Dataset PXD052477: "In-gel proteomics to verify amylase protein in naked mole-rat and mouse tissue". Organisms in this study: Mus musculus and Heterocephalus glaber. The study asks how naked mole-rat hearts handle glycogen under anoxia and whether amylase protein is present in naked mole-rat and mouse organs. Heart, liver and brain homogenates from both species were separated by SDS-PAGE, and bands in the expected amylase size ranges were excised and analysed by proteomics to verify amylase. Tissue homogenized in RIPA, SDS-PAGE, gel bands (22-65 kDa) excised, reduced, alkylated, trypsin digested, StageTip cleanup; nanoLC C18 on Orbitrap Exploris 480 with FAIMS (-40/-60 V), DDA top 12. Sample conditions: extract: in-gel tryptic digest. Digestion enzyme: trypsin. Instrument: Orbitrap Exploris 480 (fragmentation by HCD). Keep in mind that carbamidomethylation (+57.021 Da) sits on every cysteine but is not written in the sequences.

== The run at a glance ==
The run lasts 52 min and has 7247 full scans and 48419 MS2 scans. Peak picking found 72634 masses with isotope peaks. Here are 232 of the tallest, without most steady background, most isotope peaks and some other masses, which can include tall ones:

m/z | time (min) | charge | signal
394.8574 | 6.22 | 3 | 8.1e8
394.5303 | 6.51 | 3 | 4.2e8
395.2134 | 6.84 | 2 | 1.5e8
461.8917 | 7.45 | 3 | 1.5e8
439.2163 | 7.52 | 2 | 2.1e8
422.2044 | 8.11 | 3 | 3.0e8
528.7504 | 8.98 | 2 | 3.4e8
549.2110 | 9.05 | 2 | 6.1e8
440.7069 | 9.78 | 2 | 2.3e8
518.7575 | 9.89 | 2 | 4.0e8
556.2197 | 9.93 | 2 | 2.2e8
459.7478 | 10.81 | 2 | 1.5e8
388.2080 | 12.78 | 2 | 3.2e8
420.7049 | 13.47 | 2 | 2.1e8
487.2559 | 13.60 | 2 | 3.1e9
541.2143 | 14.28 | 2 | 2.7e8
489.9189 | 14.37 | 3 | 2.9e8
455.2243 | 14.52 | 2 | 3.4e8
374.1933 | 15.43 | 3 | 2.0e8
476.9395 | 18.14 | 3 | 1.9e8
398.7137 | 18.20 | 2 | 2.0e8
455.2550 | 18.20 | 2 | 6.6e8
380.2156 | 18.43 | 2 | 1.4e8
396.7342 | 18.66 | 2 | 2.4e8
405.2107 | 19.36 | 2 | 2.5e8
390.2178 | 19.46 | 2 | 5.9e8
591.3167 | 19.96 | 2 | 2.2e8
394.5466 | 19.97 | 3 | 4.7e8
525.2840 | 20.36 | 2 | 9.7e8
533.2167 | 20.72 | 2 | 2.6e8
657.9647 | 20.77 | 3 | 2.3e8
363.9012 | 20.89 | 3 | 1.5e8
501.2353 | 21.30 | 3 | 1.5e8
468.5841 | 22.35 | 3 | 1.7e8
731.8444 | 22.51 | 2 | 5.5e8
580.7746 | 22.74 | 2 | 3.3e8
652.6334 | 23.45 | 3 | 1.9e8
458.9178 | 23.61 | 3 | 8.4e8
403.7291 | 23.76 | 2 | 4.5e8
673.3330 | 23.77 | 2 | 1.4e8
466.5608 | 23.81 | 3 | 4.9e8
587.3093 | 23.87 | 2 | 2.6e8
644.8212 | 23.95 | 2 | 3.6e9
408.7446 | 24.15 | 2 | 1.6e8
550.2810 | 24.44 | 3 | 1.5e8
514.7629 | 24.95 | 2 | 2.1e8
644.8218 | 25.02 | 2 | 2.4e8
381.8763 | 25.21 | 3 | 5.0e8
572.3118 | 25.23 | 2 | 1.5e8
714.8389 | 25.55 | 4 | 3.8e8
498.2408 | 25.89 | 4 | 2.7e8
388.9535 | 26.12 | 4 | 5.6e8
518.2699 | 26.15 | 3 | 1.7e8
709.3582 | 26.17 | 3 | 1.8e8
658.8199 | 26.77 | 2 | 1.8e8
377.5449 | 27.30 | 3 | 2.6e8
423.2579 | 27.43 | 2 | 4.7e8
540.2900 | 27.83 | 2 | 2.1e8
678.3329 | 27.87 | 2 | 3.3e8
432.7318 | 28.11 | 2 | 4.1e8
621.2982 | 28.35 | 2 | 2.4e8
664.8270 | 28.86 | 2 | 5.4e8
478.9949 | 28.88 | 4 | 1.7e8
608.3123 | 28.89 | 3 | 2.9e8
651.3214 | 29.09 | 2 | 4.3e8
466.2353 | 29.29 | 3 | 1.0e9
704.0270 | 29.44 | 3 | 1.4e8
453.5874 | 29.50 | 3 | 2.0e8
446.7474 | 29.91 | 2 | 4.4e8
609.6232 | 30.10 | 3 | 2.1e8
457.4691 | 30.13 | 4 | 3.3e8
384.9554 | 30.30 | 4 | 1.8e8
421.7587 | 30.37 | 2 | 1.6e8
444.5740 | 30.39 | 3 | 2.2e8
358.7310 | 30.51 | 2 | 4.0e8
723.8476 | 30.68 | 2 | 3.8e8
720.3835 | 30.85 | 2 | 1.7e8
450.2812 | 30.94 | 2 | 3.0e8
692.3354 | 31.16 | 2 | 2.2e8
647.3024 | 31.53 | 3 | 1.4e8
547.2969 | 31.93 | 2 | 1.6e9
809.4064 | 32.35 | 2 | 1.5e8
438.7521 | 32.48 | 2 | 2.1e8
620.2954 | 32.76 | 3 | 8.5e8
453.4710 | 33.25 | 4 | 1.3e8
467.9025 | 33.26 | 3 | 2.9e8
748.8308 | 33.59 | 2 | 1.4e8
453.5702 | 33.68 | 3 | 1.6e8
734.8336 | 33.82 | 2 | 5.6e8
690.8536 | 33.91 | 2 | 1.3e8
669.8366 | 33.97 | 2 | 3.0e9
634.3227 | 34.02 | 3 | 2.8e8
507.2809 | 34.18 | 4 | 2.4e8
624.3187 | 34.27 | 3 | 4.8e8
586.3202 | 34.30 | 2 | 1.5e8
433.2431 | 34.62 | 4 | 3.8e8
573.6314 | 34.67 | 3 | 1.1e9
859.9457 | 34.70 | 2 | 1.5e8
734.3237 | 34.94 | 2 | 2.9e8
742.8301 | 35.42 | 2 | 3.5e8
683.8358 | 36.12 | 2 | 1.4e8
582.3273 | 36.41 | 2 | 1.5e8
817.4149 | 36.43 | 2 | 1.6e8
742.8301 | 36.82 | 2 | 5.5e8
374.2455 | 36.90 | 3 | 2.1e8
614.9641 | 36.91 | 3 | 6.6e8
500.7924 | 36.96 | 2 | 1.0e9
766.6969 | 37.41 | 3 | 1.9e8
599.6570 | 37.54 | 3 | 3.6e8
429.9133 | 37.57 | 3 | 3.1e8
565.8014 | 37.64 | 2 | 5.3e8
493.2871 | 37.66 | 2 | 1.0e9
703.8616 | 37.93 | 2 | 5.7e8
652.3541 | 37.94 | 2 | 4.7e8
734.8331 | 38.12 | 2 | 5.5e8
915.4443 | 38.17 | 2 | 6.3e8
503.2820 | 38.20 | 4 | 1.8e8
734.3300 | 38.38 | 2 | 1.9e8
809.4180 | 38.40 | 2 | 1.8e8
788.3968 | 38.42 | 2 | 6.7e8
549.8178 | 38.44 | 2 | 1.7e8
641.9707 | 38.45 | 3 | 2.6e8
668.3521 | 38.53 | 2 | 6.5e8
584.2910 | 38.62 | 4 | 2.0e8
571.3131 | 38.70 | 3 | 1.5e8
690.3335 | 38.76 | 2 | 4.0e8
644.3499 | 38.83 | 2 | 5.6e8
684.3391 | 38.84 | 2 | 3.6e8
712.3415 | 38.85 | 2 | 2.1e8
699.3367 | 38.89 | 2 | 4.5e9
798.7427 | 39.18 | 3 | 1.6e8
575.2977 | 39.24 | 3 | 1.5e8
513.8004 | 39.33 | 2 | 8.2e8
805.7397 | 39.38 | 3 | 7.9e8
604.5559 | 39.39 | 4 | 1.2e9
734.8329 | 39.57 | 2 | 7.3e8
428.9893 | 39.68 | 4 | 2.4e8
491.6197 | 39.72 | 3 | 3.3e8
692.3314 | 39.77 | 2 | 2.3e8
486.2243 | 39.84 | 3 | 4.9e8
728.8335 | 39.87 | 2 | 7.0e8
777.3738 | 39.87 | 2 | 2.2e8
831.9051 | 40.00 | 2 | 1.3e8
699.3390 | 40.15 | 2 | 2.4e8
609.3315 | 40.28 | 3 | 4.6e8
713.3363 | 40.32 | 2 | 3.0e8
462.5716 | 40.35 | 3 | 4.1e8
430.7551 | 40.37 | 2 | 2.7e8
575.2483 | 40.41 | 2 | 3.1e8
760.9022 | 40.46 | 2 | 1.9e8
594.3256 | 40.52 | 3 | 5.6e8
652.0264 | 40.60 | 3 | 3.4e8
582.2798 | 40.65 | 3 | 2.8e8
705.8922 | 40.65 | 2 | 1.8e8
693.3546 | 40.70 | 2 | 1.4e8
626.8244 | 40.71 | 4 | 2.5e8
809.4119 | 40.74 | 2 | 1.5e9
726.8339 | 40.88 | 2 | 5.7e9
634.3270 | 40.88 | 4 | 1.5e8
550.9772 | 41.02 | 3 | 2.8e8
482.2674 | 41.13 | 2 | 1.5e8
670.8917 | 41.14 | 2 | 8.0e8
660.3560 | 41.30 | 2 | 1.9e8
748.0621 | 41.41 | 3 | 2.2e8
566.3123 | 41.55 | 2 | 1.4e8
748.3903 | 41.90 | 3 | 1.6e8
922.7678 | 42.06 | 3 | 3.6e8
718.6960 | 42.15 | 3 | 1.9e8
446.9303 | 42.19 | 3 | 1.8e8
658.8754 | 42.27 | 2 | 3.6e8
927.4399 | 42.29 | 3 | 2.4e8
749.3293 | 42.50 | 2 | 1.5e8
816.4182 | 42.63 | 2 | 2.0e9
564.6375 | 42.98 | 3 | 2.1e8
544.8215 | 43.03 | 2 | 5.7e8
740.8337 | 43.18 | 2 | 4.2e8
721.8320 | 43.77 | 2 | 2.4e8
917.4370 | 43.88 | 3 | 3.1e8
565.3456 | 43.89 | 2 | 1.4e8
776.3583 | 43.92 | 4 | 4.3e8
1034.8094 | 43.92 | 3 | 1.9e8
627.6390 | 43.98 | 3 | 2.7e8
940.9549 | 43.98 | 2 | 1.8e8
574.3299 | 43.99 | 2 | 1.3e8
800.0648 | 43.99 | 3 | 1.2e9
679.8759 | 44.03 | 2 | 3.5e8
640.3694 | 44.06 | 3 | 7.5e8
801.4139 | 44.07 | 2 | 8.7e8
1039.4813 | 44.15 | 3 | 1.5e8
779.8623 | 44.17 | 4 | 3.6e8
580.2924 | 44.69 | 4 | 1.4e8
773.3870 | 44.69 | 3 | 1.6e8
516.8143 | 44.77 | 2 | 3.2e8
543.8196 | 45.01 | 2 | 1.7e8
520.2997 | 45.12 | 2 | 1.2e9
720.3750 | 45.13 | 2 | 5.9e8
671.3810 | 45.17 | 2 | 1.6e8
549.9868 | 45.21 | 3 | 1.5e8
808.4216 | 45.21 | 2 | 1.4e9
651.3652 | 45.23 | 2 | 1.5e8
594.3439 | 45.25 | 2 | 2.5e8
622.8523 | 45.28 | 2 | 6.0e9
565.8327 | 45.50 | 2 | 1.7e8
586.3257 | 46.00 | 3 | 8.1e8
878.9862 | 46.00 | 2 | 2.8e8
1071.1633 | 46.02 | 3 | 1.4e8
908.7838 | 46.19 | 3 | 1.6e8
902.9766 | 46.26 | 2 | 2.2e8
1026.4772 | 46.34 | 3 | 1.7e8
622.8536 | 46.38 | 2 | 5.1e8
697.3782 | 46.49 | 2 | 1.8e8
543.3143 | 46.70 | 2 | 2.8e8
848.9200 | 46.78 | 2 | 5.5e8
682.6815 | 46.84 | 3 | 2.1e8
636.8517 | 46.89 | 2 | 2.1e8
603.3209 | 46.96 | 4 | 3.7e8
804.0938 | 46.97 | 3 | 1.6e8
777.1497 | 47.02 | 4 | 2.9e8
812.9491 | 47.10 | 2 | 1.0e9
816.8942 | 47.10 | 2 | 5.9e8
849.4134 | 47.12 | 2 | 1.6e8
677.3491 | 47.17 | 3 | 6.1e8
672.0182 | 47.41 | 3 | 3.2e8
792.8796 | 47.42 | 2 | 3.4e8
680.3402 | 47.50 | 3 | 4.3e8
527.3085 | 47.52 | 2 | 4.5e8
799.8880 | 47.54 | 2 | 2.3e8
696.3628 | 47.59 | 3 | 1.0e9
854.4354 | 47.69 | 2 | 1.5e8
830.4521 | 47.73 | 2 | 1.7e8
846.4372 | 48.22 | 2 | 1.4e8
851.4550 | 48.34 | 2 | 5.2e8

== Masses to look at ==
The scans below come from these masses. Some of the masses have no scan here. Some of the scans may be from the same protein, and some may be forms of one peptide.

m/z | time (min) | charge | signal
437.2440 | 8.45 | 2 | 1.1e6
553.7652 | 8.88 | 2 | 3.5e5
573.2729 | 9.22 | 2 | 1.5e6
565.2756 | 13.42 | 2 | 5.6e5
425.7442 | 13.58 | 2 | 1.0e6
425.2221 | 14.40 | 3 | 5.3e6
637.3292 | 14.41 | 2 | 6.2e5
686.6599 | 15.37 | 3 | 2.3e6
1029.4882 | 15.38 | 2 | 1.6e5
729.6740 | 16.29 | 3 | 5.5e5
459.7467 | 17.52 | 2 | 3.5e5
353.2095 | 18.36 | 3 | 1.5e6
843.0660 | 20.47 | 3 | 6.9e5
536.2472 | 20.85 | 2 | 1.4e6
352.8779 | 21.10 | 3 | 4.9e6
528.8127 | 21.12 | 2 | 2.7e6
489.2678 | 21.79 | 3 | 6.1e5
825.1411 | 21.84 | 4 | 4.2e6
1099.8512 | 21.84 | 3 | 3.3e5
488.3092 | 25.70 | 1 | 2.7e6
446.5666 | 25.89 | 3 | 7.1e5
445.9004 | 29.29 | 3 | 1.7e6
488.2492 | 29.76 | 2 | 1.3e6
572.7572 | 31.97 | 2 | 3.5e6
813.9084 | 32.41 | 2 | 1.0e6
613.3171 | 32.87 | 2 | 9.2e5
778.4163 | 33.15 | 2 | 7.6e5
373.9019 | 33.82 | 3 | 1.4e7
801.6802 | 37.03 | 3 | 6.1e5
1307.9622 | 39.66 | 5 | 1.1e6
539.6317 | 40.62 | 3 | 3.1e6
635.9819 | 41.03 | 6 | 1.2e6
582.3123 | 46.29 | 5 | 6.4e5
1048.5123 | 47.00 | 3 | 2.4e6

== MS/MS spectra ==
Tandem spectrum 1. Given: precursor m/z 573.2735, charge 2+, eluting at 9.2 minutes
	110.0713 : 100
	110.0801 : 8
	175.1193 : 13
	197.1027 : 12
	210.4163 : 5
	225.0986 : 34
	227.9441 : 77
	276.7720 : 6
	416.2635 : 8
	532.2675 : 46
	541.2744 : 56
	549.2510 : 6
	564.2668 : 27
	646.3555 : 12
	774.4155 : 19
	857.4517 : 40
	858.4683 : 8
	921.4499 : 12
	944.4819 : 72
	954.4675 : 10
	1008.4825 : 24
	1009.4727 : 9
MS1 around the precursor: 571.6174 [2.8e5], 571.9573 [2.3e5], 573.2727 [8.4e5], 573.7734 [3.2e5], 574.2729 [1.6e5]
Peaks accounted for: 110.0713 (H immonium), 175.1193 (y1), 197.1027 (a2), 225.0986 (b2), 416.2635 (y3), 541.2744 (prec-CH4SO(2+)), 564.2668 (prec-H2O(2+)), 646.3555 (y5), 774.4155 (y6), 857.4517 (y7-CH4SO), 921.4499 (y7), 944.4819 (y8-CH4SO), 1008.4825 (y8)
Best hit: HSM(+15.99)QTEQIR (0.99)
Protein: Ankyrin repeat domain 34A (Ankrd34a, B2RW11, Mus musculus)

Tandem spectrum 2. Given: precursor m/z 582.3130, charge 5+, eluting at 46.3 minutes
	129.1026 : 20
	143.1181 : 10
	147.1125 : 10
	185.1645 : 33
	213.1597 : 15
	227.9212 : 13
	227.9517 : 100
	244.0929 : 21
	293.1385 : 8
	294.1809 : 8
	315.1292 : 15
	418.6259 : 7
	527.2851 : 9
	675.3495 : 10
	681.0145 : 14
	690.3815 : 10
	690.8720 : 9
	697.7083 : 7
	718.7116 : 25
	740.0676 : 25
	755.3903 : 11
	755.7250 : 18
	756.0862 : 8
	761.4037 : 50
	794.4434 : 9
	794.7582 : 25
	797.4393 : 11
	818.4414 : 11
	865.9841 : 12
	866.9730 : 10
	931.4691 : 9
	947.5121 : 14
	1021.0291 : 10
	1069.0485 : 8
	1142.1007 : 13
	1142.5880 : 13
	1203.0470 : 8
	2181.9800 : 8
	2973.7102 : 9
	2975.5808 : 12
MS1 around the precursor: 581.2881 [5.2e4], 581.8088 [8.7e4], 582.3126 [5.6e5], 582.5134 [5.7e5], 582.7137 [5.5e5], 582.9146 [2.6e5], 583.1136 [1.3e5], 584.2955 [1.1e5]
Peaks accounted for: 129.1026 (y1-H2O), 147.1125 (y1), 185.1645 (a2), 213.1597 (b2), 294.1809 (y2), 315.1292 (NEA internal), 527.2851 (b5), 681.0145 (y16(3+)), 690.3815 (y11(2+)), 718.7116 (y17(3+)), 761.4037 (y19(3+)), 797.4393 (y13(2+)), 865.9841 (y14(2+)), 947.5121 (y15(2+)), 1021.0291 (y16(2+)), 1069.0485 (y17-NH3(2+))
Best hit: VLNEAVGALM(+15.99)YHTITLTREDLEKFK (0.90)
Protein: C-terminal-binding protein 1 (Ctbp1, O88712, Mus musculus)

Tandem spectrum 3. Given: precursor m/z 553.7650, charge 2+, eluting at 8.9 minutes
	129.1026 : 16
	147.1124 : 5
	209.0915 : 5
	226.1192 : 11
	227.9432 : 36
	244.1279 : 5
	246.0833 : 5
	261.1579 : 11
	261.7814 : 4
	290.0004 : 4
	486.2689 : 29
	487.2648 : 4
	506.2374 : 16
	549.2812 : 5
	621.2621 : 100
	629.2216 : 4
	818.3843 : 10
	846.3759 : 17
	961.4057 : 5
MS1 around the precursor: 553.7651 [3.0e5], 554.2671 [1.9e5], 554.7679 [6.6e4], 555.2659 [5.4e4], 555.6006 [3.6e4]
Peaks accounted for: 129.1026 (y1-H2O), 147.1124 (y1), 226.1192 (PQ internal), 244.1279 (y2-NH3), 261.1579 (y2), 486.2689 (y4), 506.2374 (b4), 621.2621 (b5), 818.3843 (a7), 846.3759 (b7)
Best hit: ARYDDPQNK (0.99)
Protein: Ankyrin repeat domain 34A (Ankrd34a, B2RW11, Mus musculus)

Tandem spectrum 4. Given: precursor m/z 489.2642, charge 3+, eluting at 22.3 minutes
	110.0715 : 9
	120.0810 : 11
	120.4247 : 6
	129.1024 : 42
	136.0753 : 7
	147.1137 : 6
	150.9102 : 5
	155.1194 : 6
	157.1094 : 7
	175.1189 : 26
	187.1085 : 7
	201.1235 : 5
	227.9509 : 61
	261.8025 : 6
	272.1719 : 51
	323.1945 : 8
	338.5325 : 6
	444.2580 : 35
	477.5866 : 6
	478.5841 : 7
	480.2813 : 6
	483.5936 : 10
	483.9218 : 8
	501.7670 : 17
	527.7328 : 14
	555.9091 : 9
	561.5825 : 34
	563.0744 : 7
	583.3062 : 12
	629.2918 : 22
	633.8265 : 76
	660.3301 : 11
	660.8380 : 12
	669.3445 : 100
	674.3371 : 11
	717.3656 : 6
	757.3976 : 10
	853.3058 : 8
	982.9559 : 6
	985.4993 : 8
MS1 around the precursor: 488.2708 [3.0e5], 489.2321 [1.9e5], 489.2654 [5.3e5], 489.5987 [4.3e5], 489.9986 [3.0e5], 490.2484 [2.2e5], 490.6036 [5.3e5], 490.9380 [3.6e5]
Peaks accounted for: 136.0753 (Y immonium), 157.1094 (y1-H2O), 175.1189 (y1), 323.1945 (y5(2+)), 444.2580 (y7(2+)), 483.5936 (prec-NH3(3+)), 501.7670 (y8(2+)), 583.3062 (y9(2+)), 633.8265 (y10(2+)), 660.8380 (y11-NH3(2+)), 669.3445 (y11(2+)), 757.3976 (y6-NH3), 985.4993 (y8-NH3)
Best hit: KATYDIEVNTRR (0.99)
Protein: Flotillin-1 (Flot1, O08917, Mus musculus)

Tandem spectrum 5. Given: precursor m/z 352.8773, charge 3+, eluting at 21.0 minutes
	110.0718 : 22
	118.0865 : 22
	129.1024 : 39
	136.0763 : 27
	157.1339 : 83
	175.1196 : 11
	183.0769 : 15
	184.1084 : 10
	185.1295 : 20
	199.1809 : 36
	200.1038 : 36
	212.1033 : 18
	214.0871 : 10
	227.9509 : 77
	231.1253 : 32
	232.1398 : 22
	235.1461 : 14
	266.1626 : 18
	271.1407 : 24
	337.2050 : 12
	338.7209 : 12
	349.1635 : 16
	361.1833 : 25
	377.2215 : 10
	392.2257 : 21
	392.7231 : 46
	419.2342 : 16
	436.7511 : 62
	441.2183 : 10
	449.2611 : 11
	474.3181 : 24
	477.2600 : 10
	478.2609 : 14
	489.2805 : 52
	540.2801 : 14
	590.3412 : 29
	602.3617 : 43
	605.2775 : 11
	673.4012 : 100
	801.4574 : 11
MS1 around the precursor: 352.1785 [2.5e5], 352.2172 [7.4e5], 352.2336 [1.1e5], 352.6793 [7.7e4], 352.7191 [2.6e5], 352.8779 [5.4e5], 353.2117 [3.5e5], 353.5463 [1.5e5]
Peaks accounted for: 157.1339 (a2), 175.1196 (y1), 185.1295 (b2), 200.1038 (AQ internal), 232.1398 (y2), 271.1407 (AQA internal), 337.2050 (y6(2+)), 361.1833 (y3), 392.2257 (y7-H2O(2+)), 392.7231 (y7-NH3(2+)), 436.7511 (y8(2+)), 489.2805 (y4), 602.3617 (y5), 673.4012 (y6), 801.4574 (y7)
Best hit: ALAQALKEGR (0.99)
Protein: C-terminal-binding protein 1 (Ctbp1, O88712, Mus musculus) (or a close relative)

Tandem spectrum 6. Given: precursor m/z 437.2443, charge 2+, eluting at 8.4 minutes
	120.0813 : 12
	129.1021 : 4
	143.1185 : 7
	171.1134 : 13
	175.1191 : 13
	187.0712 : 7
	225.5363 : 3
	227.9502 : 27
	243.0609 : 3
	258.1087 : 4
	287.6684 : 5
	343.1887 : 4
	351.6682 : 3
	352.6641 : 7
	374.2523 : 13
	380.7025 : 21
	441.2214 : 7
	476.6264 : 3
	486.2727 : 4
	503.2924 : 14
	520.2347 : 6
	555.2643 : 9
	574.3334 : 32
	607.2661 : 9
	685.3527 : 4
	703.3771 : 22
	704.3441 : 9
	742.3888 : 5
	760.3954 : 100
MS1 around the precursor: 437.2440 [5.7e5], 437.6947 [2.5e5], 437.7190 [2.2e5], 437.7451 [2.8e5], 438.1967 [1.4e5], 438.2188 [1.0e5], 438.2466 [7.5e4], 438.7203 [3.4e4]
Peaks accounted for: 143.1185 (a2), 171.1134 (b2), 175.1191 (y1), 187.0712 (GE internal), 258.1087 (GEA internal), 287.6684 (y5(2+)), 343.1887 (y6-H2O(2+)), 374.2523 (y3), 380.7025 (y7(2+)), 486.2727 (y4-NH3), 503.2924 (y4), 574.3334 (y5), 703.3771 (y6), 742.3888 (y7-H2O), 760.3954 (y7)
Best hit: IGEAEAKR (0.99)
Protein: Flotillin-1 (Flot1, O08917, Mus musculus)

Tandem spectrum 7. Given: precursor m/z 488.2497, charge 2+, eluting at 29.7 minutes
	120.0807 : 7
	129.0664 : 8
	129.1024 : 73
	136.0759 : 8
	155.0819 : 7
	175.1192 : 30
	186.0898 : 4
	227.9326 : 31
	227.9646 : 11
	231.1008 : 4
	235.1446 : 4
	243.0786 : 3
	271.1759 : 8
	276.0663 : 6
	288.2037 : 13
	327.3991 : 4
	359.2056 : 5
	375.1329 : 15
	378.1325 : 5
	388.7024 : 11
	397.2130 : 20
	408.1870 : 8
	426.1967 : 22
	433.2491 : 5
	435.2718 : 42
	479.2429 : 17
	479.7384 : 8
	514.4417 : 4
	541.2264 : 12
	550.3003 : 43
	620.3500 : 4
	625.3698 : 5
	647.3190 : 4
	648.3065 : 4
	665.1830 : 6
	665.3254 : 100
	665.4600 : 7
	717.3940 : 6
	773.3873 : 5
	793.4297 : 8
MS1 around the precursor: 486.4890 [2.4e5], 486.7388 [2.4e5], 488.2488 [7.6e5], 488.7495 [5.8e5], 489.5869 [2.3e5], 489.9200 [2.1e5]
Peaks accounted for: 120.0807 (F immonium), 155.0819 (a2), 175.1192 (y1), 271.1759 (y2-NH3), 288.2037 (y2), 378.1325 (DDF internal), 388.7024 (y6-NH3(2+)), 397.2130 (y6(2+)), 408.1870 (b4-H2O), 426.1967 (b4), 435.2718 (y3), 479.2429 (prec-H2O(2+)), 479.7384 (prec-NH3(2+)), 541.2264 (b5), 550.3003 (y4), 647.3190 (y5-H2O), 665.3254 (y5)
Best hit: (-17.03)-QAKDDFLR (0.99)
Protein: Sorting nexin-15 (Snx15, Q91WE1, Mus musculus)

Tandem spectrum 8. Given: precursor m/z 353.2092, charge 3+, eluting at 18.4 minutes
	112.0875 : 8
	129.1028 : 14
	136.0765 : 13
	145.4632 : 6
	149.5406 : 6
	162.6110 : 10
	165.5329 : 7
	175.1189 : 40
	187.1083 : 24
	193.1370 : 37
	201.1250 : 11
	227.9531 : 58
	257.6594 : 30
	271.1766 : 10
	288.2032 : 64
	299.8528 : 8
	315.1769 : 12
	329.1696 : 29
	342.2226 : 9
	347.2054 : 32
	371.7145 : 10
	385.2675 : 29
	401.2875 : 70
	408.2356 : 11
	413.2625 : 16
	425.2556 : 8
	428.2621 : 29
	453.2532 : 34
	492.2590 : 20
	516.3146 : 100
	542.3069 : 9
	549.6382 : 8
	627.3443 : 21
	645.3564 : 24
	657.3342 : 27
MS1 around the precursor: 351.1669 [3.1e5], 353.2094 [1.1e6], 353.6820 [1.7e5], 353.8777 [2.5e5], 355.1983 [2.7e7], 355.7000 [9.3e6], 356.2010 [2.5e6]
Peaks accounted for: 112.0875 (R-NH3 immonium), 162.6110 (b3-H2O(2+)), 175.1189 (y1), 271.1766 (y2-NH3), 288.2032 (y2), 329.1696 (b6(2+)), 342.2226 (b3), 347.2054 (prec-H2O(3+)), 385.2675 (a4), 401.2875 (y3), 413.2625 (b4), 516.3146 (y4), 542.3069 (b5), 627.3443 (y5-H2O), 645.3564 (y5), 657.3342 (b6)
Best hit: RKGAEDLLR (0.99)
Protein: Sorting nexin-15 (Snx15, Q91WE1, Mus musculus)

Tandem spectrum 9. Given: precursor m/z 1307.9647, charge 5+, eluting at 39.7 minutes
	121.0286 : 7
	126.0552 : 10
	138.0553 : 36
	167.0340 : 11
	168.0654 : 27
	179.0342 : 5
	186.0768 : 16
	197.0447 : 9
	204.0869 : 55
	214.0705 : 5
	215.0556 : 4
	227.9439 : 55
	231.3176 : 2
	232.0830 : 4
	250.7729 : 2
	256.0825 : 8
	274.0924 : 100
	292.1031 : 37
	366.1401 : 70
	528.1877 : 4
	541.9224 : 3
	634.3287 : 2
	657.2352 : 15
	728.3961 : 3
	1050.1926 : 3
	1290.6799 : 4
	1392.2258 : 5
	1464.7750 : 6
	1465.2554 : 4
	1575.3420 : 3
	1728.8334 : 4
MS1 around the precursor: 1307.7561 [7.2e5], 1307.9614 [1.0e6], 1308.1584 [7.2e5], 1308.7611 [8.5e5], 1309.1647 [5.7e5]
Peaks accounted for: -
Best hit: none found

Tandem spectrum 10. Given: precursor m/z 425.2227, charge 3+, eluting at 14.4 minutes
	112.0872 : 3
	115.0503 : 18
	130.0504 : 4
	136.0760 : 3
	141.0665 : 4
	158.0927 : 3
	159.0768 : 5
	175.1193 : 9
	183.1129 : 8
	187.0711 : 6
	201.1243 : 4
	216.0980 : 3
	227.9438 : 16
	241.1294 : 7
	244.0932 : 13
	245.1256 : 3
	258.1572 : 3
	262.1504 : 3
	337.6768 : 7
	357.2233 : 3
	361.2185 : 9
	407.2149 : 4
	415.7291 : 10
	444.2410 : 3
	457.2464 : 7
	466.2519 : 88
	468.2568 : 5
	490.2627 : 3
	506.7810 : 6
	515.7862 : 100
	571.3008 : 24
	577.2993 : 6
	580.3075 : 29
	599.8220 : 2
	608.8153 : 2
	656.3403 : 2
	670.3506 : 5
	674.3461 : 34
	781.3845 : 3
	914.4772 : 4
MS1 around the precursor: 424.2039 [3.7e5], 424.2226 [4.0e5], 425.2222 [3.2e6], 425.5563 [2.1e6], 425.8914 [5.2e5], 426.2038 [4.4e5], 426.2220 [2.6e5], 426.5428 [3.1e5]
Peaks accounted for: 112.0872 (R-NH3 immonium), 115.0503 (b2), 158.0927 (y1-NH3), 159.0768 (GE-CO internal), 175.1193 (y1), 183.1129 (VT-H2O internal), 187.0711 (GE internal), 201.1243 (VT internal), 216.0980 (a3), 244.0932 (b3), 245.1256 (y2-NH3), 258.1572 (TR internal), 262.1504 (y2), 337.6768 (y6(2+)), 357.2233 (VTR internal), 361.2185 (y3), 407.2149 (y7-NH3(2+)), 415.7291 (y7(2+)), 457.2464 (y8-H2O(2+)), 466.2519 (y8(2+)), 490.2627 (y4), 506.7810 (y9-H2O(2+)), 515.7862 (y9(2+)), 571.3008 (y10-H2O(2+)), 577.2993 (y5), 580.3075 (y10(2+)), 608.8153 (y11(2+)), 656.3403 (y6-H2O), 674.3461 (y6), 914.4772 (y8-NH3)
Best hit: GGEVTRPSEVSR (0.99)
Protein: Sorting nexin-15 (Snx15, Q91WE1, Mus musculus)

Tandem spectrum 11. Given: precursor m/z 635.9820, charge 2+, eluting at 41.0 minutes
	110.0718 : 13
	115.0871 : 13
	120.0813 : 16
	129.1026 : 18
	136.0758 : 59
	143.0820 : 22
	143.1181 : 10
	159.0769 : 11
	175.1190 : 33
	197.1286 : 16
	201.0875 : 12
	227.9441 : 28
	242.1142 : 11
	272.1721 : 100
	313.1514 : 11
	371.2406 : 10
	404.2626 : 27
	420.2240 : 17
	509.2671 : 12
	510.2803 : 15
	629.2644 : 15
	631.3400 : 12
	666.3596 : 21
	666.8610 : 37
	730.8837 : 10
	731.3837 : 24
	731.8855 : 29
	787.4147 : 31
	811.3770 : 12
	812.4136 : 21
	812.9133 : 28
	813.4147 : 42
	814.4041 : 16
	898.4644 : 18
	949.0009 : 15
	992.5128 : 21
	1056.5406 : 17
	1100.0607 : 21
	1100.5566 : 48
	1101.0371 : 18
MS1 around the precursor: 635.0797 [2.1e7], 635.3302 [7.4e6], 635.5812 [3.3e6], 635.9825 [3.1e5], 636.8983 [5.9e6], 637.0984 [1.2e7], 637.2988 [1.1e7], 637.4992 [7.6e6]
Peaks accounted for: -
Best hit: unassigned

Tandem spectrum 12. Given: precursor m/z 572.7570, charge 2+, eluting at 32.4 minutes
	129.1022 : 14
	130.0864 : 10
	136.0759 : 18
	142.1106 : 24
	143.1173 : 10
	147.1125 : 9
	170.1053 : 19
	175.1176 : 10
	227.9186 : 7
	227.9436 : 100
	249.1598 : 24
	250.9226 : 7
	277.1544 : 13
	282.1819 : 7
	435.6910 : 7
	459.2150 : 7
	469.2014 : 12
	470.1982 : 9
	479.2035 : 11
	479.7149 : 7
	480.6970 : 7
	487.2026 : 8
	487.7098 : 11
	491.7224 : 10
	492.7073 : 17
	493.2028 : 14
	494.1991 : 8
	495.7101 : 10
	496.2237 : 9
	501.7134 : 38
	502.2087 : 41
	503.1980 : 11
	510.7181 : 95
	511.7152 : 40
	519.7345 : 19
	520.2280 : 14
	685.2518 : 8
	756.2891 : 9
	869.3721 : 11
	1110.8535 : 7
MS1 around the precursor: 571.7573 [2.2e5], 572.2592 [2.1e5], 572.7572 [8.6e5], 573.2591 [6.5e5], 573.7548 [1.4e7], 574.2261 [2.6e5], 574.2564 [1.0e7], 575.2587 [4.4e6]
Peaks accounted for: -
Best hit: none found

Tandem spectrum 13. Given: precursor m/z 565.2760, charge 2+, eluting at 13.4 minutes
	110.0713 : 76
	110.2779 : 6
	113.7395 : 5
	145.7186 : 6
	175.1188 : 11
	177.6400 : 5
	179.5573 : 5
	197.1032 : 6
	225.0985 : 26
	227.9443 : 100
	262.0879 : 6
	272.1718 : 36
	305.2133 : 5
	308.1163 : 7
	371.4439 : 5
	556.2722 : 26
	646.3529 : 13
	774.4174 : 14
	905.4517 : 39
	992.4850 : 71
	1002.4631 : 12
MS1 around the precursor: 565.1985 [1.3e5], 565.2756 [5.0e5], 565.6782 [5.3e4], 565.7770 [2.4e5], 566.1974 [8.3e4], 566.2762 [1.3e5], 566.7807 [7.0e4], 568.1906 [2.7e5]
Compared with scan 1, the neutral mass is about 16.00 Da lighter. Shared peaks include that scan's b2, y1, y5 and y6. Shifted by that mass: that scan's y7 to 905.4517, y8 to 992.4850.
Peaks accounted for: 110.0713 (H immonium), 175.1188 (y1), 197.1032 (a2), 225.0985 (b2), 556.2722 (prec-H2O(2+)), 646.3529 (y5), 774.4174 (y6), 905.4517 (y7), 992.4850 (y8)
Best hit: HSMQTEQIR (0.99)
Protein: Ankyrin repeat domain 34A (Ankrd34a, B2RW11, Mus musculus)

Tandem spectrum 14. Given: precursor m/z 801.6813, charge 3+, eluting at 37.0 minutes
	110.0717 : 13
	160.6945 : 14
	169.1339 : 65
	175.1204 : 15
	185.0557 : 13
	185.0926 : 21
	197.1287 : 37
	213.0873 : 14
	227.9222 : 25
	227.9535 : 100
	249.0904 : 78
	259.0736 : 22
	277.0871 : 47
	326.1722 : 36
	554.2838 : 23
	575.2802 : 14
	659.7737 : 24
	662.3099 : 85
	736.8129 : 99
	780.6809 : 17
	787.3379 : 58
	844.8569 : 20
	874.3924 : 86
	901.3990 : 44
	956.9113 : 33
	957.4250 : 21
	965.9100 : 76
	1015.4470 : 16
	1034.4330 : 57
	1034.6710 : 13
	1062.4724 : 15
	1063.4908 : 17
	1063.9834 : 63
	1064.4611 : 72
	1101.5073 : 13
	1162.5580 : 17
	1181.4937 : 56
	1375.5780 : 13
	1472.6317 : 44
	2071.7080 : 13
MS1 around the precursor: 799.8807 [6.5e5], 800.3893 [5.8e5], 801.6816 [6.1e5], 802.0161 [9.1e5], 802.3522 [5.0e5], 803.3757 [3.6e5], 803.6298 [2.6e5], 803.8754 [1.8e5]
Peaks accounted for: 110.0717 (H immonium), 169.1339 (PV-CO internal), 175.1204 (y1), 185.0926 (SP internal), 197.1287 (PV internal), 213.0873 (b2-CH4SO), 249.0904 (a2), 259.0736 (b2-H2O), 277.0871 (b2), 326.1722 (EPV internal), 554.2838 (PVELD internal), 575.2802 (y5), 659.7737 (y11(2+)), 662.3099 (y6), 736.8129 (y13(2+)), 787.3379 (y14(2+)), 844.8569 (y15(2+)), 874.3924 (y8), 901.3990 (y16(2+)), 956.9113 (y17-H2O(2+)), 965.9100 (y17(2+)), 1015.4470 (y18(2+)), 1034.4330 (y9), 1063.9834 (y19(2+)), 1181.4937 (y10), 1375.5780 (y12), 1472.6317 (y13)
Best hit: M(+15.99)EPVELDTPGHFCPDSPESSR (0.99)
Protein: Ankyrin repeat domain 34A (Ankrd34a, B2RW11, Mus musculus)

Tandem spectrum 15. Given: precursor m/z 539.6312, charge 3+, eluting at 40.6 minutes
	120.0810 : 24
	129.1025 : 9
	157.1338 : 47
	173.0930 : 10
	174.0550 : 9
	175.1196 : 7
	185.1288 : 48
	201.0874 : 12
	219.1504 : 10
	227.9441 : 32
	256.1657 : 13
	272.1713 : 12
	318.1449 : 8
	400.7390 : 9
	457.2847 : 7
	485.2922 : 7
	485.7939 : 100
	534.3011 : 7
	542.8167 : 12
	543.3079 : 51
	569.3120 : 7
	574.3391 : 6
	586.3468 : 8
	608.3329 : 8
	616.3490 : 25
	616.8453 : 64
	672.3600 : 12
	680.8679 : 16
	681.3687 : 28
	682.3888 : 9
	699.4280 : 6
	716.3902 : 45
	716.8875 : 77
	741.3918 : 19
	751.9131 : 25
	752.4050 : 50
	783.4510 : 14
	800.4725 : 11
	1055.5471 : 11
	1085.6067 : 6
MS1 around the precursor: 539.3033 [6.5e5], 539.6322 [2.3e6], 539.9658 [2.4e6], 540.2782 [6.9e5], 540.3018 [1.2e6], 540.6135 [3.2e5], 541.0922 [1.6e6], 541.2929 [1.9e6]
Peaks accounted for: 120.0810 (F immonium), 157.1338 (a2), 173.0930 (AE-CO internal), 175.1196 (y1), 185.1288 (b2), 201.0874 (AE internal), 256.1657 (b3), 272.1713 (y2), 400.7390 (y7(2+)), 457.2847 (y8(2+)), 485.2922 (y4), 485.7939 (y9(2+)), 534.3011 (y10-H2O(2+)), 543.3079 (y10(2+)), 569.3120 (y5-NH3), 586.3468 (y5), 608.3329 (y11-NH3(2+)), 616.8453 (y11(2+)), 672.3600 (y12-H2O(2+)), 681.3687 (y12(2+)), 682.3888 (y6-NH3), 699.4280 (y6), 716.8875 (y13(2+)), 752.4050 (y14(2+)), 783.4510 (y7-NH3), 800.4725 (y7), 1085.6067 (y10)
Best hit: LAAEFN(+0.98)GLTLTGRPR (0.99)
Protein: Ankyrin repeat domain 34A (Ankrd34a, B2RW11, Mus musculus)

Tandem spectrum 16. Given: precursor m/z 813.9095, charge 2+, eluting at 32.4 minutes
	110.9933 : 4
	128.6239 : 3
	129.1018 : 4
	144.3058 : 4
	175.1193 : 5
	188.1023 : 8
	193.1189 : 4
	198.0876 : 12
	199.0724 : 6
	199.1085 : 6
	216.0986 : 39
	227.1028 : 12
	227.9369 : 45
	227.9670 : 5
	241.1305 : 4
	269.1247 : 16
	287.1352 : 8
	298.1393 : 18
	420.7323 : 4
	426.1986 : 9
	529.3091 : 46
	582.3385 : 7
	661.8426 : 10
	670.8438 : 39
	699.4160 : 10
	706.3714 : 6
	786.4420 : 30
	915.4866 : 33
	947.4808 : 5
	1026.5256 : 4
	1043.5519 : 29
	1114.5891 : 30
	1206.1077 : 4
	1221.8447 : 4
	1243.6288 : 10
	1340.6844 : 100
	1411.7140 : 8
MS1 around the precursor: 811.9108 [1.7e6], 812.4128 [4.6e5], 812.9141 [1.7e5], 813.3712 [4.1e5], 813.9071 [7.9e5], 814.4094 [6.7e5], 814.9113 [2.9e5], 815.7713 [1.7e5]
Peaks accounted for: 175.1193 (y1), 188.1023 (a2), 198.0876 (b2-H2O), 199.0724 (b2-NH3), 199.1085 (PE-CO internal), 216.0986 (b2), 227.1028 (PE internal), 269.1247 (b3-H2O), 287.1352 (b3), 298.1393 (APE internal), 426.1986 (PEAQ internal), 529.3091 (y5), 661.8426 (y13-H2O(2+)), 670.8438 (y13(2+)), 699.4160 (y7), 706.3714 (y14(2+)), 786.4420 (y8), 915.4866 (y9), 1026.5256 (y10-NH3), 1043.5519 (y10), 1114.5891 (y11), 1243.6288 (y12), 1340.6844 (y13), 1411.7140 (y14)
Best hit: NTAPEAQESGLPSGLR (0.99)
Protein: Ankyrin repeat domain 34A (Ankrd34a, B2RW11, Mus musculus)

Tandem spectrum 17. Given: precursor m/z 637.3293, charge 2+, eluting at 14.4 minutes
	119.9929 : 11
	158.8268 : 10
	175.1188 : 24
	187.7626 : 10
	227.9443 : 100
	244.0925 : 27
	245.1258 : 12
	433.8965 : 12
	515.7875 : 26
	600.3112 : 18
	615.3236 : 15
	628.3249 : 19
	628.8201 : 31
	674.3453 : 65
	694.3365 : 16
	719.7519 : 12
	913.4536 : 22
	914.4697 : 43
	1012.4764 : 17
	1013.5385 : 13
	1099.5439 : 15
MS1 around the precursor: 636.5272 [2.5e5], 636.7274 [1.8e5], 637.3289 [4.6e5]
Same neutral mass as scan 10, in a different charge state and at about the same time. Shared peaks include that scan's b3, y1, y6 and y9(2+).
Peaks accounted for: 175.1188 (y1), 244.0925 (b3), 245.1258 (y2-NH3), 515.7875 (y9(2+)), 600.3112 (b6), 628.3249 (prec-H2O(2+)), 628.8201 (prec-NH3(2+)), 674.3453 (y6), 913.4536 (b9), 914.4697 (y8-NH3), 1013.5385 (y9-NH3), 1099.5439 (b11)
Best hit: GGEVTRPSEVSR (0.90)
Protein: Sorting nexin-15 (Snx15, Q91WE1, Mus musculus)

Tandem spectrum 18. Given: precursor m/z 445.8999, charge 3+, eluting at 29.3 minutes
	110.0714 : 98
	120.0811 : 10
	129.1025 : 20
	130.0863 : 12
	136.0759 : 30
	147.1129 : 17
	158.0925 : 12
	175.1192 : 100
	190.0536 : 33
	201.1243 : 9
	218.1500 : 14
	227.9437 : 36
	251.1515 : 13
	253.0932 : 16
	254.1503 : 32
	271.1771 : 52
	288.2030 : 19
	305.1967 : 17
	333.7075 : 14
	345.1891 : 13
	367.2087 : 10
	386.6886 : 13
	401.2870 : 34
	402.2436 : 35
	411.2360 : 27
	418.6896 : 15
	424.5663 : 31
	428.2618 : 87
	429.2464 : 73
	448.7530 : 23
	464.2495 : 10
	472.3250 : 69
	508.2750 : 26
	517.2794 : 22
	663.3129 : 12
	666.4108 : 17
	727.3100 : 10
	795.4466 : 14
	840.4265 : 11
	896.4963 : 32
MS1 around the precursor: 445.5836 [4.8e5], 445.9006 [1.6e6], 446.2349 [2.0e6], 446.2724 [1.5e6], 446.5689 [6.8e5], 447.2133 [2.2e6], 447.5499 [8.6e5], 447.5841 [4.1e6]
Peaks accounted for: 110.0714 (H immonium), 158.0925 (y1-NH3), 175.1192 (y1), 190.0536 (b1), 251.1515 (LH internal), 271.1771 (y2-NH3), 288.2030 (y2), 305.1967 (y5(2+)), 333.7075 (y6(2+)), 345.1891 (y9(3+)), 401.2870 (y3), 424.5663 (prec-CH4SO(3+)), 448.7530 (y8(2+)), 472.3250 (y4), 508.2750 (y9-H2O(2+)), 517.2794 (y9(2+)), 663.3129 (b6-CH4SO), 666.4108 (y6), 727.3100 (b6), 795.4466 (y7), 896.4963 (y8)
Best hit: (+42.01)-M(+15.99)LHTEGHALLR (0.99)
Protein: Ankyrin repeat domain 34A (Ankrd34a, B2RW11, Mus musculus)

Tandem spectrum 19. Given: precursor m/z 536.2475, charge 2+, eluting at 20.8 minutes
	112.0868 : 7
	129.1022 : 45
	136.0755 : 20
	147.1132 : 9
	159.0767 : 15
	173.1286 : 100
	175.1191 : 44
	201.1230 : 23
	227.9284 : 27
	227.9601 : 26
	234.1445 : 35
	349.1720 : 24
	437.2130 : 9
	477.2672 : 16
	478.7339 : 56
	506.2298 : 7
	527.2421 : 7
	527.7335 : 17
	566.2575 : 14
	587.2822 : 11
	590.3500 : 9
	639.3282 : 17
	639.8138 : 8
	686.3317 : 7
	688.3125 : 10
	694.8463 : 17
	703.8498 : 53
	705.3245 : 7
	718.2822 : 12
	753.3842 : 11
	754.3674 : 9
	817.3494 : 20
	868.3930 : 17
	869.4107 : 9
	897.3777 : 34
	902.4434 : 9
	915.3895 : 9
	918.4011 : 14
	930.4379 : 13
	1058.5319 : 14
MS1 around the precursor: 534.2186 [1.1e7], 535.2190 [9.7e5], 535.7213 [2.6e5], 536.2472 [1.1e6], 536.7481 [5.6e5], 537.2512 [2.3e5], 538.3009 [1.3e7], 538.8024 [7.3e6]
Peaks accounted for: -
Best hit: unassigned

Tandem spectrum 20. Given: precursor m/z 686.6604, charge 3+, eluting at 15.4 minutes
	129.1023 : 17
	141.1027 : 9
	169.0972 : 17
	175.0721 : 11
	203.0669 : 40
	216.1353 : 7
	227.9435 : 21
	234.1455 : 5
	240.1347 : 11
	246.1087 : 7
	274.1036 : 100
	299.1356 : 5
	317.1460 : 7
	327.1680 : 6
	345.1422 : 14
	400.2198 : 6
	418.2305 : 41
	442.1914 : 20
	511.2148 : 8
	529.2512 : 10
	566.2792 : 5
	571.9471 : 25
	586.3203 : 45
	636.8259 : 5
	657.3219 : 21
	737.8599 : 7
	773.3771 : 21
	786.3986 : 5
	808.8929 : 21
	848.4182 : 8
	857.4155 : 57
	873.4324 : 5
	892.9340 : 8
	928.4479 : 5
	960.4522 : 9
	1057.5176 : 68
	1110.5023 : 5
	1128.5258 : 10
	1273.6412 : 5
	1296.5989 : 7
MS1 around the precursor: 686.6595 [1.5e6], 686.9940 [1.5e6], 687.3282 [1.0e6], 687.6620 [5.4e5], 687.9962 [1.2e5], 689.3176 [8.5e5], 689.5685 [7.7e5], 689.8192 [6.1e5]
Peaks accounted for: 129.1023 (y1-H2O), 141.1027 (AP-CO internal), 169.0972 (AP internal), 175.0721 (a2), 203.0669 (b2), 216.1353 (y2-H2O), 234.1455 (y2), 240.1347 (AAP internal), 246.1087 (a3), 274.1036 (b3), 317.1460 (a4), 327.1680 (PAAS internal), 345.1422 (b4), 400.2198 (y4-H2O), 418.2305 (y4), 442.1914 (b5), 586.3203 (y6), 636.8259 (y13(2+)), 737.8599 (y15(2+)), 773.3771 (y16(2+)), 786.3986 (y8), 808.8929 (y17(2+)), 848.4182 (y18-H2O(2+)), 857.4155 (y18(2+)), 873.4324 (y9), 892.9340 (y19(2+)), 928.4479 (y20(2+)), 960.4522 (y10), 1057.5176 (y11)
Best hit: SDAAPAASDSKPSSAEPAPSSK (0.99)
Protein: Brain acid soluble protein 1 (Basp1, Q91XV3, Mus musculus)

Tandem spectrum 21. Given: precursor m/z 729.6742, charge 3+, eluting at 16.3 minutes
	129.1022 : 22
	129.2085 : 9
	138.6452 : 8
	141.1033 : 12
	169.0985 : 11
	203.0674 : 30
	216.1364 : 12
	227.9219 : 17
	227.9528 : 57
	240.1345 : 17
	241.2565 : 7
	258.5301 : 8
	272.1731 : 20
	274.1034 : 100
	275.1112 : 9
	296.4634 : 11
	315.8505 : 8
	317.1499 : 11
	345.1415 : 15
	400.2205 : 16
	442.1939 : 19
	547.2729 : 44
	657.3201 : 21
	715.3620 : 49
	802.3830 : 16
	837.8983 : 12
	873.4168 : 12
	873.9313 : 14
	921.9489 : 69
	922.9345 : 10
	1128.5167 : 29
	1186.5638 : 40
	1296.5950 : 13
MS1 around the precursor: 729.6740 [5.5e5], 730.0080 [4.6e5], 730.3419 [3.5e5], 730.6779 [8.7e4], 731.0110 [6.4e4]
Against scan 20, this peptide measures about 129.04 Da heavier. The peaks in common include that scan's b2, b3, b4 and b5. Moved by the same mass, divided by the ion's charge: that scan's y4 to 547.2729 (y5 here), y6 to 715.3620 (y7 here), y11 to 1186.5638 (y12 here), y15(2+) to 802.3830 (y16(2+) here), y16(2+) to 837.8983 (y17(2+) here).
Peaks accounted for: 141.1033 (AP-CO internal), 169.0985 (AP internal), 203.0674 (b2), 216.1364 (SK internal), 240.1345 (AAP internal), 274.1034 (b3), 345.1415 (b4), 400.2205 (SKPS internal), 442.1939 (b5), 547.2729 (y5), 715.3620 (y7), 802.3830 (y16(2+)), 837.8983 (y17(2+)), 873.4168 (y18(2+)), 921.9489 (y19(2+)), 1186.5638 (y12)
Best hit: SDAAPAASDSKPSSAEPAPSSKE (0.90)
Protein: Brain acid soluble protein 1 (Basp1, Q91XV3, Mus musculus)

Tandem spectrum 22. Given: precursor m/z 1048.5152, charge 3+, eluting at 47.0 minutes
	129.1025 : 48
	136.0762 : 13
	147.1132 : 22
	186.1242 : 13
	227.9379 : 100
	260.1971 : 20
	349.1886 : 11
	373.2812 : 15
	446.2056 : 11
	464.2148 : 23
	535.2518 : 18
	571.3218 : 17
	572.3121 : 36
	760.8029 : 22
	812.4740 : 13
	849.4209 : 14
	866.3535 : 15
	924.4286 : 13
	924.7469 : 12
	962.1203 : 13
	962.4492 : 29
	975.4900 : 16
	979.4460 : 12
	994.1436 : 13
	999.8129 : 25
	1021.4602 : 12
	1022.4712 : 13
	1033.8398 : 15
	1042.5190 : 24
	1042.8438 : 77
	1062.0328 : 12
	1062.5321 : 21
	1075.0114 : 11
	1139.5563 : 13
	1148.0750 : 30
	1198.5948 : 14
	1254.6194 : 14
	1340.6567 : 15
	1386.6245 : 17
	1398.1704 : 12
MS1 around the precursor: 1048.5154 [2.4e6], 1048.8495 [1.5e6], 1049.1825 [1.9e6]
Peaks accounted for: -
Best hit: no confident match

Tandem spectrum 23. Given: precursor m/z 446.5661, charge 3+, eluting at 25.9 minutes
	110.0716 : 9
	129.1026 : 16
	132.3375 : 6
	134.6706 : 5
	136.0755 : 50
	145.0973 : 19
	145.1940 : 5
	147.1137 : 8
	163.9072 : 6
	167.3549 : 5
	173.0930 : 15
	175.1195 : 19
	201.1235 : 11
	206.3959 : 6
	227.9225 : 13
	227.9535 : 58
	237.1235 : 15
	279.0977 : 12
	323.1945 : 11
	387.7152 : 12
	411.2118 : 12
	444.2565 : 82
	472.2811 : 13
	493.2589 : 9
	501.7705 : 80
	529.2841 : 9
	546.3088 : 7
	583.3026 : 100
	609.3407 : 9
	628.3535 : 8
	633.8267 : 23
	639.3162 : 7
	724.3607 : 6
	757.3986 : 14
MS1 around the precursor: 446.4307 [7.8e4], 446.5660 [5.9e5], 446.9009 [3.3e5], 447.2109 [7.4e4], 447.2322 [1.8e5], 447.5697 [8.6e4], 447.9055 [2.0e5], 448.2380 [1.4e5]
Compared with scan 4, this peptide measures about 128.09 Da lighter. Recurring here: scan 4's y1, y5(2+), y7(2+), y8(2+), y9(2+) and y10(2+).
Peaks accounted for: 136.0755 (Y immonium), 145.0973 (a2), 173.0930 (b2), 175.1195 (y1), 279.0977 (YD internal), 323.1945 (y5(2+)), 387.7152 (y6(2+)), 444.2565 (y7(2+)), 493.2589 (y8-NH3(2+)), 501.7705 (y8(2+)), 529.2841 (y4-NH3), 546.3088 (y4), 583.3026 (y9(2+)), 628.3535 (y5-NH3), 633.8267 (y10(2+)), 757.3986 (y6-NH3)
Best hit: ATYDIEVNTRR (0.99)
Protein: Flotillin-1 (Flot1, O08917, Mus musculus)

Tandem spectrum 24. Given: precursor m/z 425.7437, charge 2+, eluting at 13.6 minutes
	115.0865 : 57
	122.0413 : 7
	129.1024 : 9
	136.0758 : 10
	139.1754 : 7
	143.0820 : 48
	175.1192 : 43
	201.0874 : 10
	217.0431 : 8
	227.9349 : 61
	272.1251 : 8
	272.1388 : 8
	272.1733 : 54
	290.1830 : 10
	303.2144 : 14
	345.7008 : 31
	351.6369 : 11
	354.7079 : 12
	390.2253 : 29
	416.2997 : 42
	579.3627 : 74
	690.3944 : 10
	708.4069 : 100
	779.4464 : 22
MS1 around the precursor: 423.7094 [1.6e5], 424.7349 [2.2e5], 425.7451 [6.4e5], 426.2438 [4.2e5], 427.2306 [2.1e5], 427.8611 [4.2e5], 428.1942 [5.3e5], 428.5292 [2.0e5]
Peaks accounted for: 115.0865 (a2), 136.0758 (Y immonium), 143.0820 (b2), 175.1192 (y1), 201.0874 (AE internal), 272.1251 (b3), 290.1830 (y4(2+)), 303.2144 (y2), 345.7008 (y5-H2O(2+)), 354.7079 (y5(2+)), 390.2253 (y6(2+)), 416.2997 (y3), 579.3627 (y4), 690.3944 (y5-H2O), 708.4069 (y5), 779.4464 (y6)
Best hit: AAEYLKR (0.95)
Protein: Sorting nexin-15 (Snx15, Q91WE1, Mus musculus)

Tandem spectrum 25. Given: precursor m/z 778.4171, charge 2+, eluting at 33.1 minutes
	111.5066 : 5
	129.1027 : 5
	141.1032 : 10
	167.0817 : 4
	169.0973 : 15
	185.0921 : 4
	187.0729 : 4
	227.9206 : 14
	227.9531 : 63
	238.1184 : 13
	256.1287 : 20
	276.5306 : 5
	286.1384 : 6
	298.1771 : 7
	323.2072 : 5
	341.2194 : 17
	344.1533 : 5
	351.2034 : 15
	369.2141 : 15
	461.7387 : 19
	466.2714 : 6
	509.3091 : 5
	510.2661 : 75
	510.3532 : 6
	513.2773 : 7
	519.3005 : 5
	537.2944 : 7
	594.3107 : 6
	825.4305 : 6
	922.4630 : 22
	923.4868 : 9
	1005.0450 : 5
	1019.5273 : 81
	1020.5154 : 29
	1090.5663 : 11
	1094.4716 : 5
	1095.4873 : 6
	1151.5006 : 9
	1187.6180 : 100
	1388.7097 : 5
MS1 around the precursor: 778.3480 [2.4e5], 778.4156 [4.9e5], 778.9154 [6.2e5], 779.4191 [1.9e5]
Peaks accounted for: 141.1032 (a2), 167.0817 (PS-H2O internal), 169.0973 (b2), 185.0921 (PS internal), 238.1184 (b3-H2O), 256.1287 (b3), 298.1771 (PSL internal), 341.2194 (a4), 351.2034 (b4-H2O), 369.2141 (b4), 461.7387 (y10(2+)), 466.2714 (b5), 510.2661 (y11(2+)), 513.2773 (y5), 519.3005 (b6-H2O), 594.3107 (y13(2+)), 825.4305 (y9), 922.4630 (y10), 1019.5273 (y11), 1090.5663 (y12), 1187.6180 (y13)
Best hit: APSLPAPPPSGAPGSPR (0.99)
Protein: Ankyrin repeat domain 34A (Ankrd34a, B2RW11, Mus musculus)

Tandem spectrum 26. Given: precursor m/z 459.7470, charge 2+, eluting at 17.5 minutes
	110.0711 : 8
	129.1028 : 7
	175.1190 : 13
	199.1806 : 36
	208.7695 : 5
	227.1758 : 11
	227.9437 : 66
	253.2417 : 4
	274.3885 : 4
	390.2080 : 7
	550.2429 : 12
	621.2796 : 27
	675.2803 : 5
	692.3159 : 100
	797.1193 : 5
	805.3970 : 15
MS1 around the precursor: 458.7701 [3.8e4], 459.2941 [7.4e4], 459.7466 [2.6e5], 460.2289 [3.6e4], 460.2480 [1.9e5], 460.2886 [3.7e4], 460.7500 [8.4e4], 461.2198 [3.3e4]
Peaks accounted for: 175.1190 (y1), 199.1806 (a2), 227.1758 (b2), 390.2080 (y3), 550.2429 (y4), 621.2796 (y5), 675.2803 (y6-NH3), 692.3159 (y6), 805.3970 (y7)
Best hit: LLAACSQR (0.99)
Protein: Rhotekin (Rtkn, G5AXF8, Heterocephalus glaber)

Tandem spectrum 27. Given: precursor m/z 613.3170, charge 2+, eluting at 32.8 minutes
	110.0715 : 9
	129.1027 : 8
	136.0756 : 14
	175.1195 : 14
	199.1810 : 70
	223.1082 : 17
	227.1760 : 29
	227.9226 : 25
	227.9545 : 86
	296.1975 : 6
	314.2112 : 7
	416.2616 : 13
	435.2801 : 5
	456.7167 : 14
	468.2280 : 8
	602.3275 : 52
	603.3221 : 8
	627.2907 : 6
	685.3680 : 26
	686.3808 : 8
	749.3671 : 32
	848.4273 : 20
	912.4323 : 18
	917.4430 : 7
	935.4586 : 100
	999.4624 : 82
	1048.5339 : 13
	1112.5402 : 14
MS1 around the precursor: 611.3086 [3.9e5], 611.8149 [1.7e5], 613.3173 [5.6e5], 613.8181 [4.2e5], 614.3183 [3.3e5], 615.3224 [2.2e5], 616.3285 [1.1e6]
Peaks accounted for: 136.0756 (Y immonium), 175.1195 (y1), 199.1810 (a2), 227.1760 (b2), 296.1975 (b3-H2O), 314.2112 (b3), 416.2616 (y3), 456.7167 (y7(2+)), 602.3275 (y5), 685.3680 (y6-CH4SO), 749.3671 (y6), 848.4273 (y7-CH4SO), 912.4323 (y7), 935.4586 (y8-CH4SO), 999.4624 (y8), 1112.5402 (y9)
Best hit: ILSYM(+15.99)GELQR (0.99)
Protein: Rhotekin (Rtkn, G5AXF8, Heterocephalus glaber)

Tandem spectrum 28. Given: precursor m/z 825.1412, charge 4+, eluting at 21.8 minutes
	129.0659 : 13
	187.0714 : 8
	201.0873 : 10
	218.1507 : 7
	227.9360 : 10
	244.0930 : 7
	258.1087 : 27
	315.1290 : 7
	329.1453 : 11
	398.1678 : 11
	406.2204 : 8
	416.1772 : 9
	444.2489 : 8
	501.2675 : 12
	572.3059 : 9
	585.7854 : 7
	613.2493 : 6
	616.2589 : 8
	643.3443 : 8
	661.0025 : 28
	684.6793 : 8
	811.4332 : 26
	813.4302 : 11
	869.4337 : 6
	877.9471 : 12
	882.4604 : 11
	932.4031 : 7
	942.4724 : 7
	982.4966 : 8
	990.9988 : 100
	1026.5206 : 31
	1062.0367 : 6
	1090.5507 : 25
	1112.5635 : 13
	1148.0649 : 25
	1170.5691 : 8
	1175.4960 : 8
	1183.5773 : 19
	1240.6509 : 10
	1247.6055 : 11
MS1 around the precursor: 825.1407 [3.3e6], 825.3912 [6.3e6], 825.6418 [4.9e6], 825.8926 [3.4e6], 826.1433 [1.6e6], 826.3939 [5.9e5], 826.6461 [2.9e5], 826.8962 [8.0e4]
Peaks accounted for: 129.0659 (b2), 187.0714 (GE internal), 201.0873 (EA internal), 218.1507 (y2), 244.0930 (ADG internal), 258.1087 (b3), 315.1290 (GAAD internal), 329.1453 (b4), 398.1678 (b5-H2O), 406.2204 (y9(2+)), 416.1772 (b5), 444.2489 (y4), 501.2675 (y5), 572.3059 (y6), 613.2493 (PEEGEA internal), 616.2589 (b7), 643.3443 (y7), 661.0025 (y20(3+)), 684.6793 (y21(3+)), 811.4332 (y9), 813.4302 (y17(2+)), 869.4337 (y18-NH3(2+)), 877.9471 (y18(2+)), 882.4604 (y10), 932.4031 (b11), 942.4724 (y19(2+)), 982.4966 (y20-NH3(2+)), 990.9988 (y20(2+)), 1026.5206 (y21(2+)), 1062.0367 (y22(2+)), 1090.5507 (y23(2+)), 1112.5635 (y12), 1148.0649 (y24(2+)), 1175.4960 (b14), 1183.5773 (y25(2+)), 1240.6509 (y13), 1247.6055 (y27(2+))
Best hit: AGEASAESTGAADGAAPEEGEAKKTEAPAAAGPEAK (0.99)
Protein: Brain acid soluble protein 1 (Basp1, Q91XV3, Mus musculus)

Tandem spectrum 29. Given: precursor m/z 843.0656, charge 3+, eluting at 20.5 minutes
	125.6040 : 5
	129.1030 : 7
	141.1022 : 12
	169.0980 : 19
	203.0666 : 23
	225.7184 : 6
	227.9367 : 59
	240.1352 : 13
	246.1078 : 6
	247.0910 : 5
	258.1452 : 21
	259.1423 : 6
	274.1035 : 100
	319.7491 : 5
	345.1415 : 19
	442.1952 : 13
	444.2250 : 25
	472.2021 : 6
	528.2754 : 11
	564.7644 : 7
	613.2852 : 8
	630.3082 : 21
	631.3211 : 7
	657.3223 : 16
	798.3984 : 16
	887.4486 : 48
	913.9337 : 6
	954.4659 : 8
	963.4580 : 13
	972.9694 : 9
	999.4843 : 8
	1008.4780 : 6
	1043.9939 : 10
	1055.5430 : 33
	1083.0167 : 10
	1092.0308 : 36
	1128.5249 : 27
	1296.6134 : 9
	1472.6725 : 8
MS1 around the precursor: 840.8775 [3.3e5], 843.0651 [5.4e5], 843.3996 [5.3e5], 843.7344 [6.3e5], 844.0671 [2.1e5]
Against scan 21, this peptide measures about 340.17 Da heavier. Shared peaks include that scan's b2, b3, b4 and b5. Shifted by that mass, divided by the ion's charge: scan 21's y5 to 887.4486 (y9 here), y7 to 1055.5430 (y11 here), y19(2+) to 1092.0308 (y23(2+) here).
Peaks accounted for: 141.1022 (AP-CO internal), 169.0980 (AP internal), 203.0666 (b2), 240.1352 (y3-H2O), 246.1078 (a3), 258.1452 (y3), 274.1035 (b3), 345.1415 (b4), 442.1952 (b5), 444.2250 (y9(2+)), 472.2021 (PSSAE internal), 528.2754 (y11(2+)), 630.3082 (PSSKET internal), 887.4486 (y9), 963.4580 (y20-H2O(2+)), 1055.5430 (y11), 1083.0167 (y23-H2O(2+)), 1092.0308 (y23(2+))
Best hit: SDAAPAASDSKPSSAEPAPSSKETPAA (0.90)
Protein: Brain acid soluble protein 1 (Basp1, Q91XV3, Mus musculus)

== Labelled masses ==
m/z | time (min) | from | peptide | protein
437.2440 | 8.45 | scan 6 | IGEAEAKR | Flot1
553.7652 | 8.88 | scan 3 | ARYDDPQNK | Ankrd34a
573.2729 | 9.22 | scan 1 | HSM(+15.99)QTEQIR | Ankrd34a
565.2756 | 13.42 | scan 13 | HSMQTEQIR | Ankrd34a
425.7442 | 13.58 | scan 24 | AAEYLKR | Snx15
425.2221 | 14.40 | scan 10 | GGEVTRPSEVSR | Snx15
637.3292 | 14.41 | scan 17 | GGEVTRPSEVSR | Snx15
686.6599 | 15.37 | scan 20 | SDAAPAASDSKPSSAEPAPSSK | Basp1
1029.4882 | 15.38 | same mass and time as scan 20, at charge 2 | SDAAPAASDSKPSSAEPAPSSK | Basp1
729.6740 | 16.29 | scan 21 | SDAAPAASDSKPSSAEPAPSSKE | Basp1
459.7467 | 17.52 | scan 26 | LLAACSQR | Rtkn
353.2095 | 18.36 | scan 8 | RKGAEDLLR | Snx15
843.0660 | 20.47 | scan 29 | SDAAPAASDSKPSSAEPAPSSKETPAA | Basp1
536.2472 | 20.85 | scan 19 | unknown | -
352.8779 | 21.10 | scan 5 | ALAQALKEGR | Ctbp1 (or a close relative)
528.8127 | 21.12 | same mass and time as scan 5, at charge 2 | ALAQALKEGR | Ctbp1 (or a close relative)
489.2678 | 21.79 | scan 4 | KATYDIEVNTRR | Flot1
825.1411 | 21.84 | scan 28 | AGEASAESTGAADGAAPEEGEAKKTEAPAAAGPEAK | Basp1
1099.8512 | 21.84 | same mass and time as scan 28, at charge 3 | AGEASAESTGAADGAAPEEGEAKKTEAPAAAGPEAK | Basp1
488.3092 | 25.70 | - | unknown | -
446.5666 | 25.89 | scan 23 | ATYDIEVNTRR | Flot1
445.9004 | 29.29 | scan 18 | (+42.01)-M(+15.99)LHTEGHALLR | Ankrd34a
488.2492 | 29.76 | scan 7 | (-17.03)-QAKDDFLR | Snx15
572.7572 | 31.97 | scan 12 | unknown | -
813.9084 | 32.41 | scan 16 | NTAPEAQESGLPSGLR | Ankrd34a
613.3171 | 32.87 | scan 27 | ILSYM(+15.99)GELQR | Rtkn
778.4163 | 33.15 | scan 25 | APSLPAPPPSGAPGSPR | Ankrd34a
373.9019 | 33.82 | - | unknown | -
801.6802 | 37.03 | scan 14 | M(+15.99)EPVELDTPGHFCPDSPESSR | Ankrd34a
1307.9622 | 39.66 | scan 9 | unknown | -
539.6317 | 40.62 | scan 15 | LAAEFN(+0.98)GLTLTGRPR | Ankrd34a
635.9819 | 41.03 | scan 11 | unknown | -
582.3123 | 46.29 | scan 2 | VLNEAVGALM(+15.99)YHTITLTREDLEKFK | Ctbp1
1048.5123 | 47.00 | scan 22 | unknown | -

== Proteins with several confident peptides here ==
- Scans 1, 3, 13, 14, 15, 16, 18 and 25: 7 peptides of Ankyrin repeat domain 34A (Ankrd34a, B2RW11, Mus musculus). These scans cover residues 1-11, 48-56, 270-284, 314-329, 335-355, 446-462 and 471-479 of its 495 residues.
- Scans 2 and 5: 2 peptides of C-terminal-binding protein 1 (Ctbp1, O88712, Mus musculus). These scans cover residues 66-90 and 274-283 of its 441 residues. 1 of the peptides could also come from a close relative.
- Scans 4, 6 and 23: 3 peptides of Flotillin-1 (Flot1, O08917, Mus musculus). These scans cover residues 178-185 and 220-231 of its 428 residues.
- Scans 7, 8, 10, 17 and 24: 4 peptides of Sorting nexin-15 (Snx15, Q91WE1, Mus musculus). These scans cover residues 4-11, 97-105, 125-136 and 322-328 of its 337 residues.
- Scans 20, 21, 28 and 29: 4 peptides of Brain acid soluble protein 1 (Basp1, Q91XV3, Mus musculus). These scans cover residues 124-186 of its 226 residues.
- Scans 26 and 27: 2 peptides of Rhotekin (Rtkn, G5AXF8, Heterocephalus glaber). These scans cover residues 58-65 and 82-91 of its 564 residues.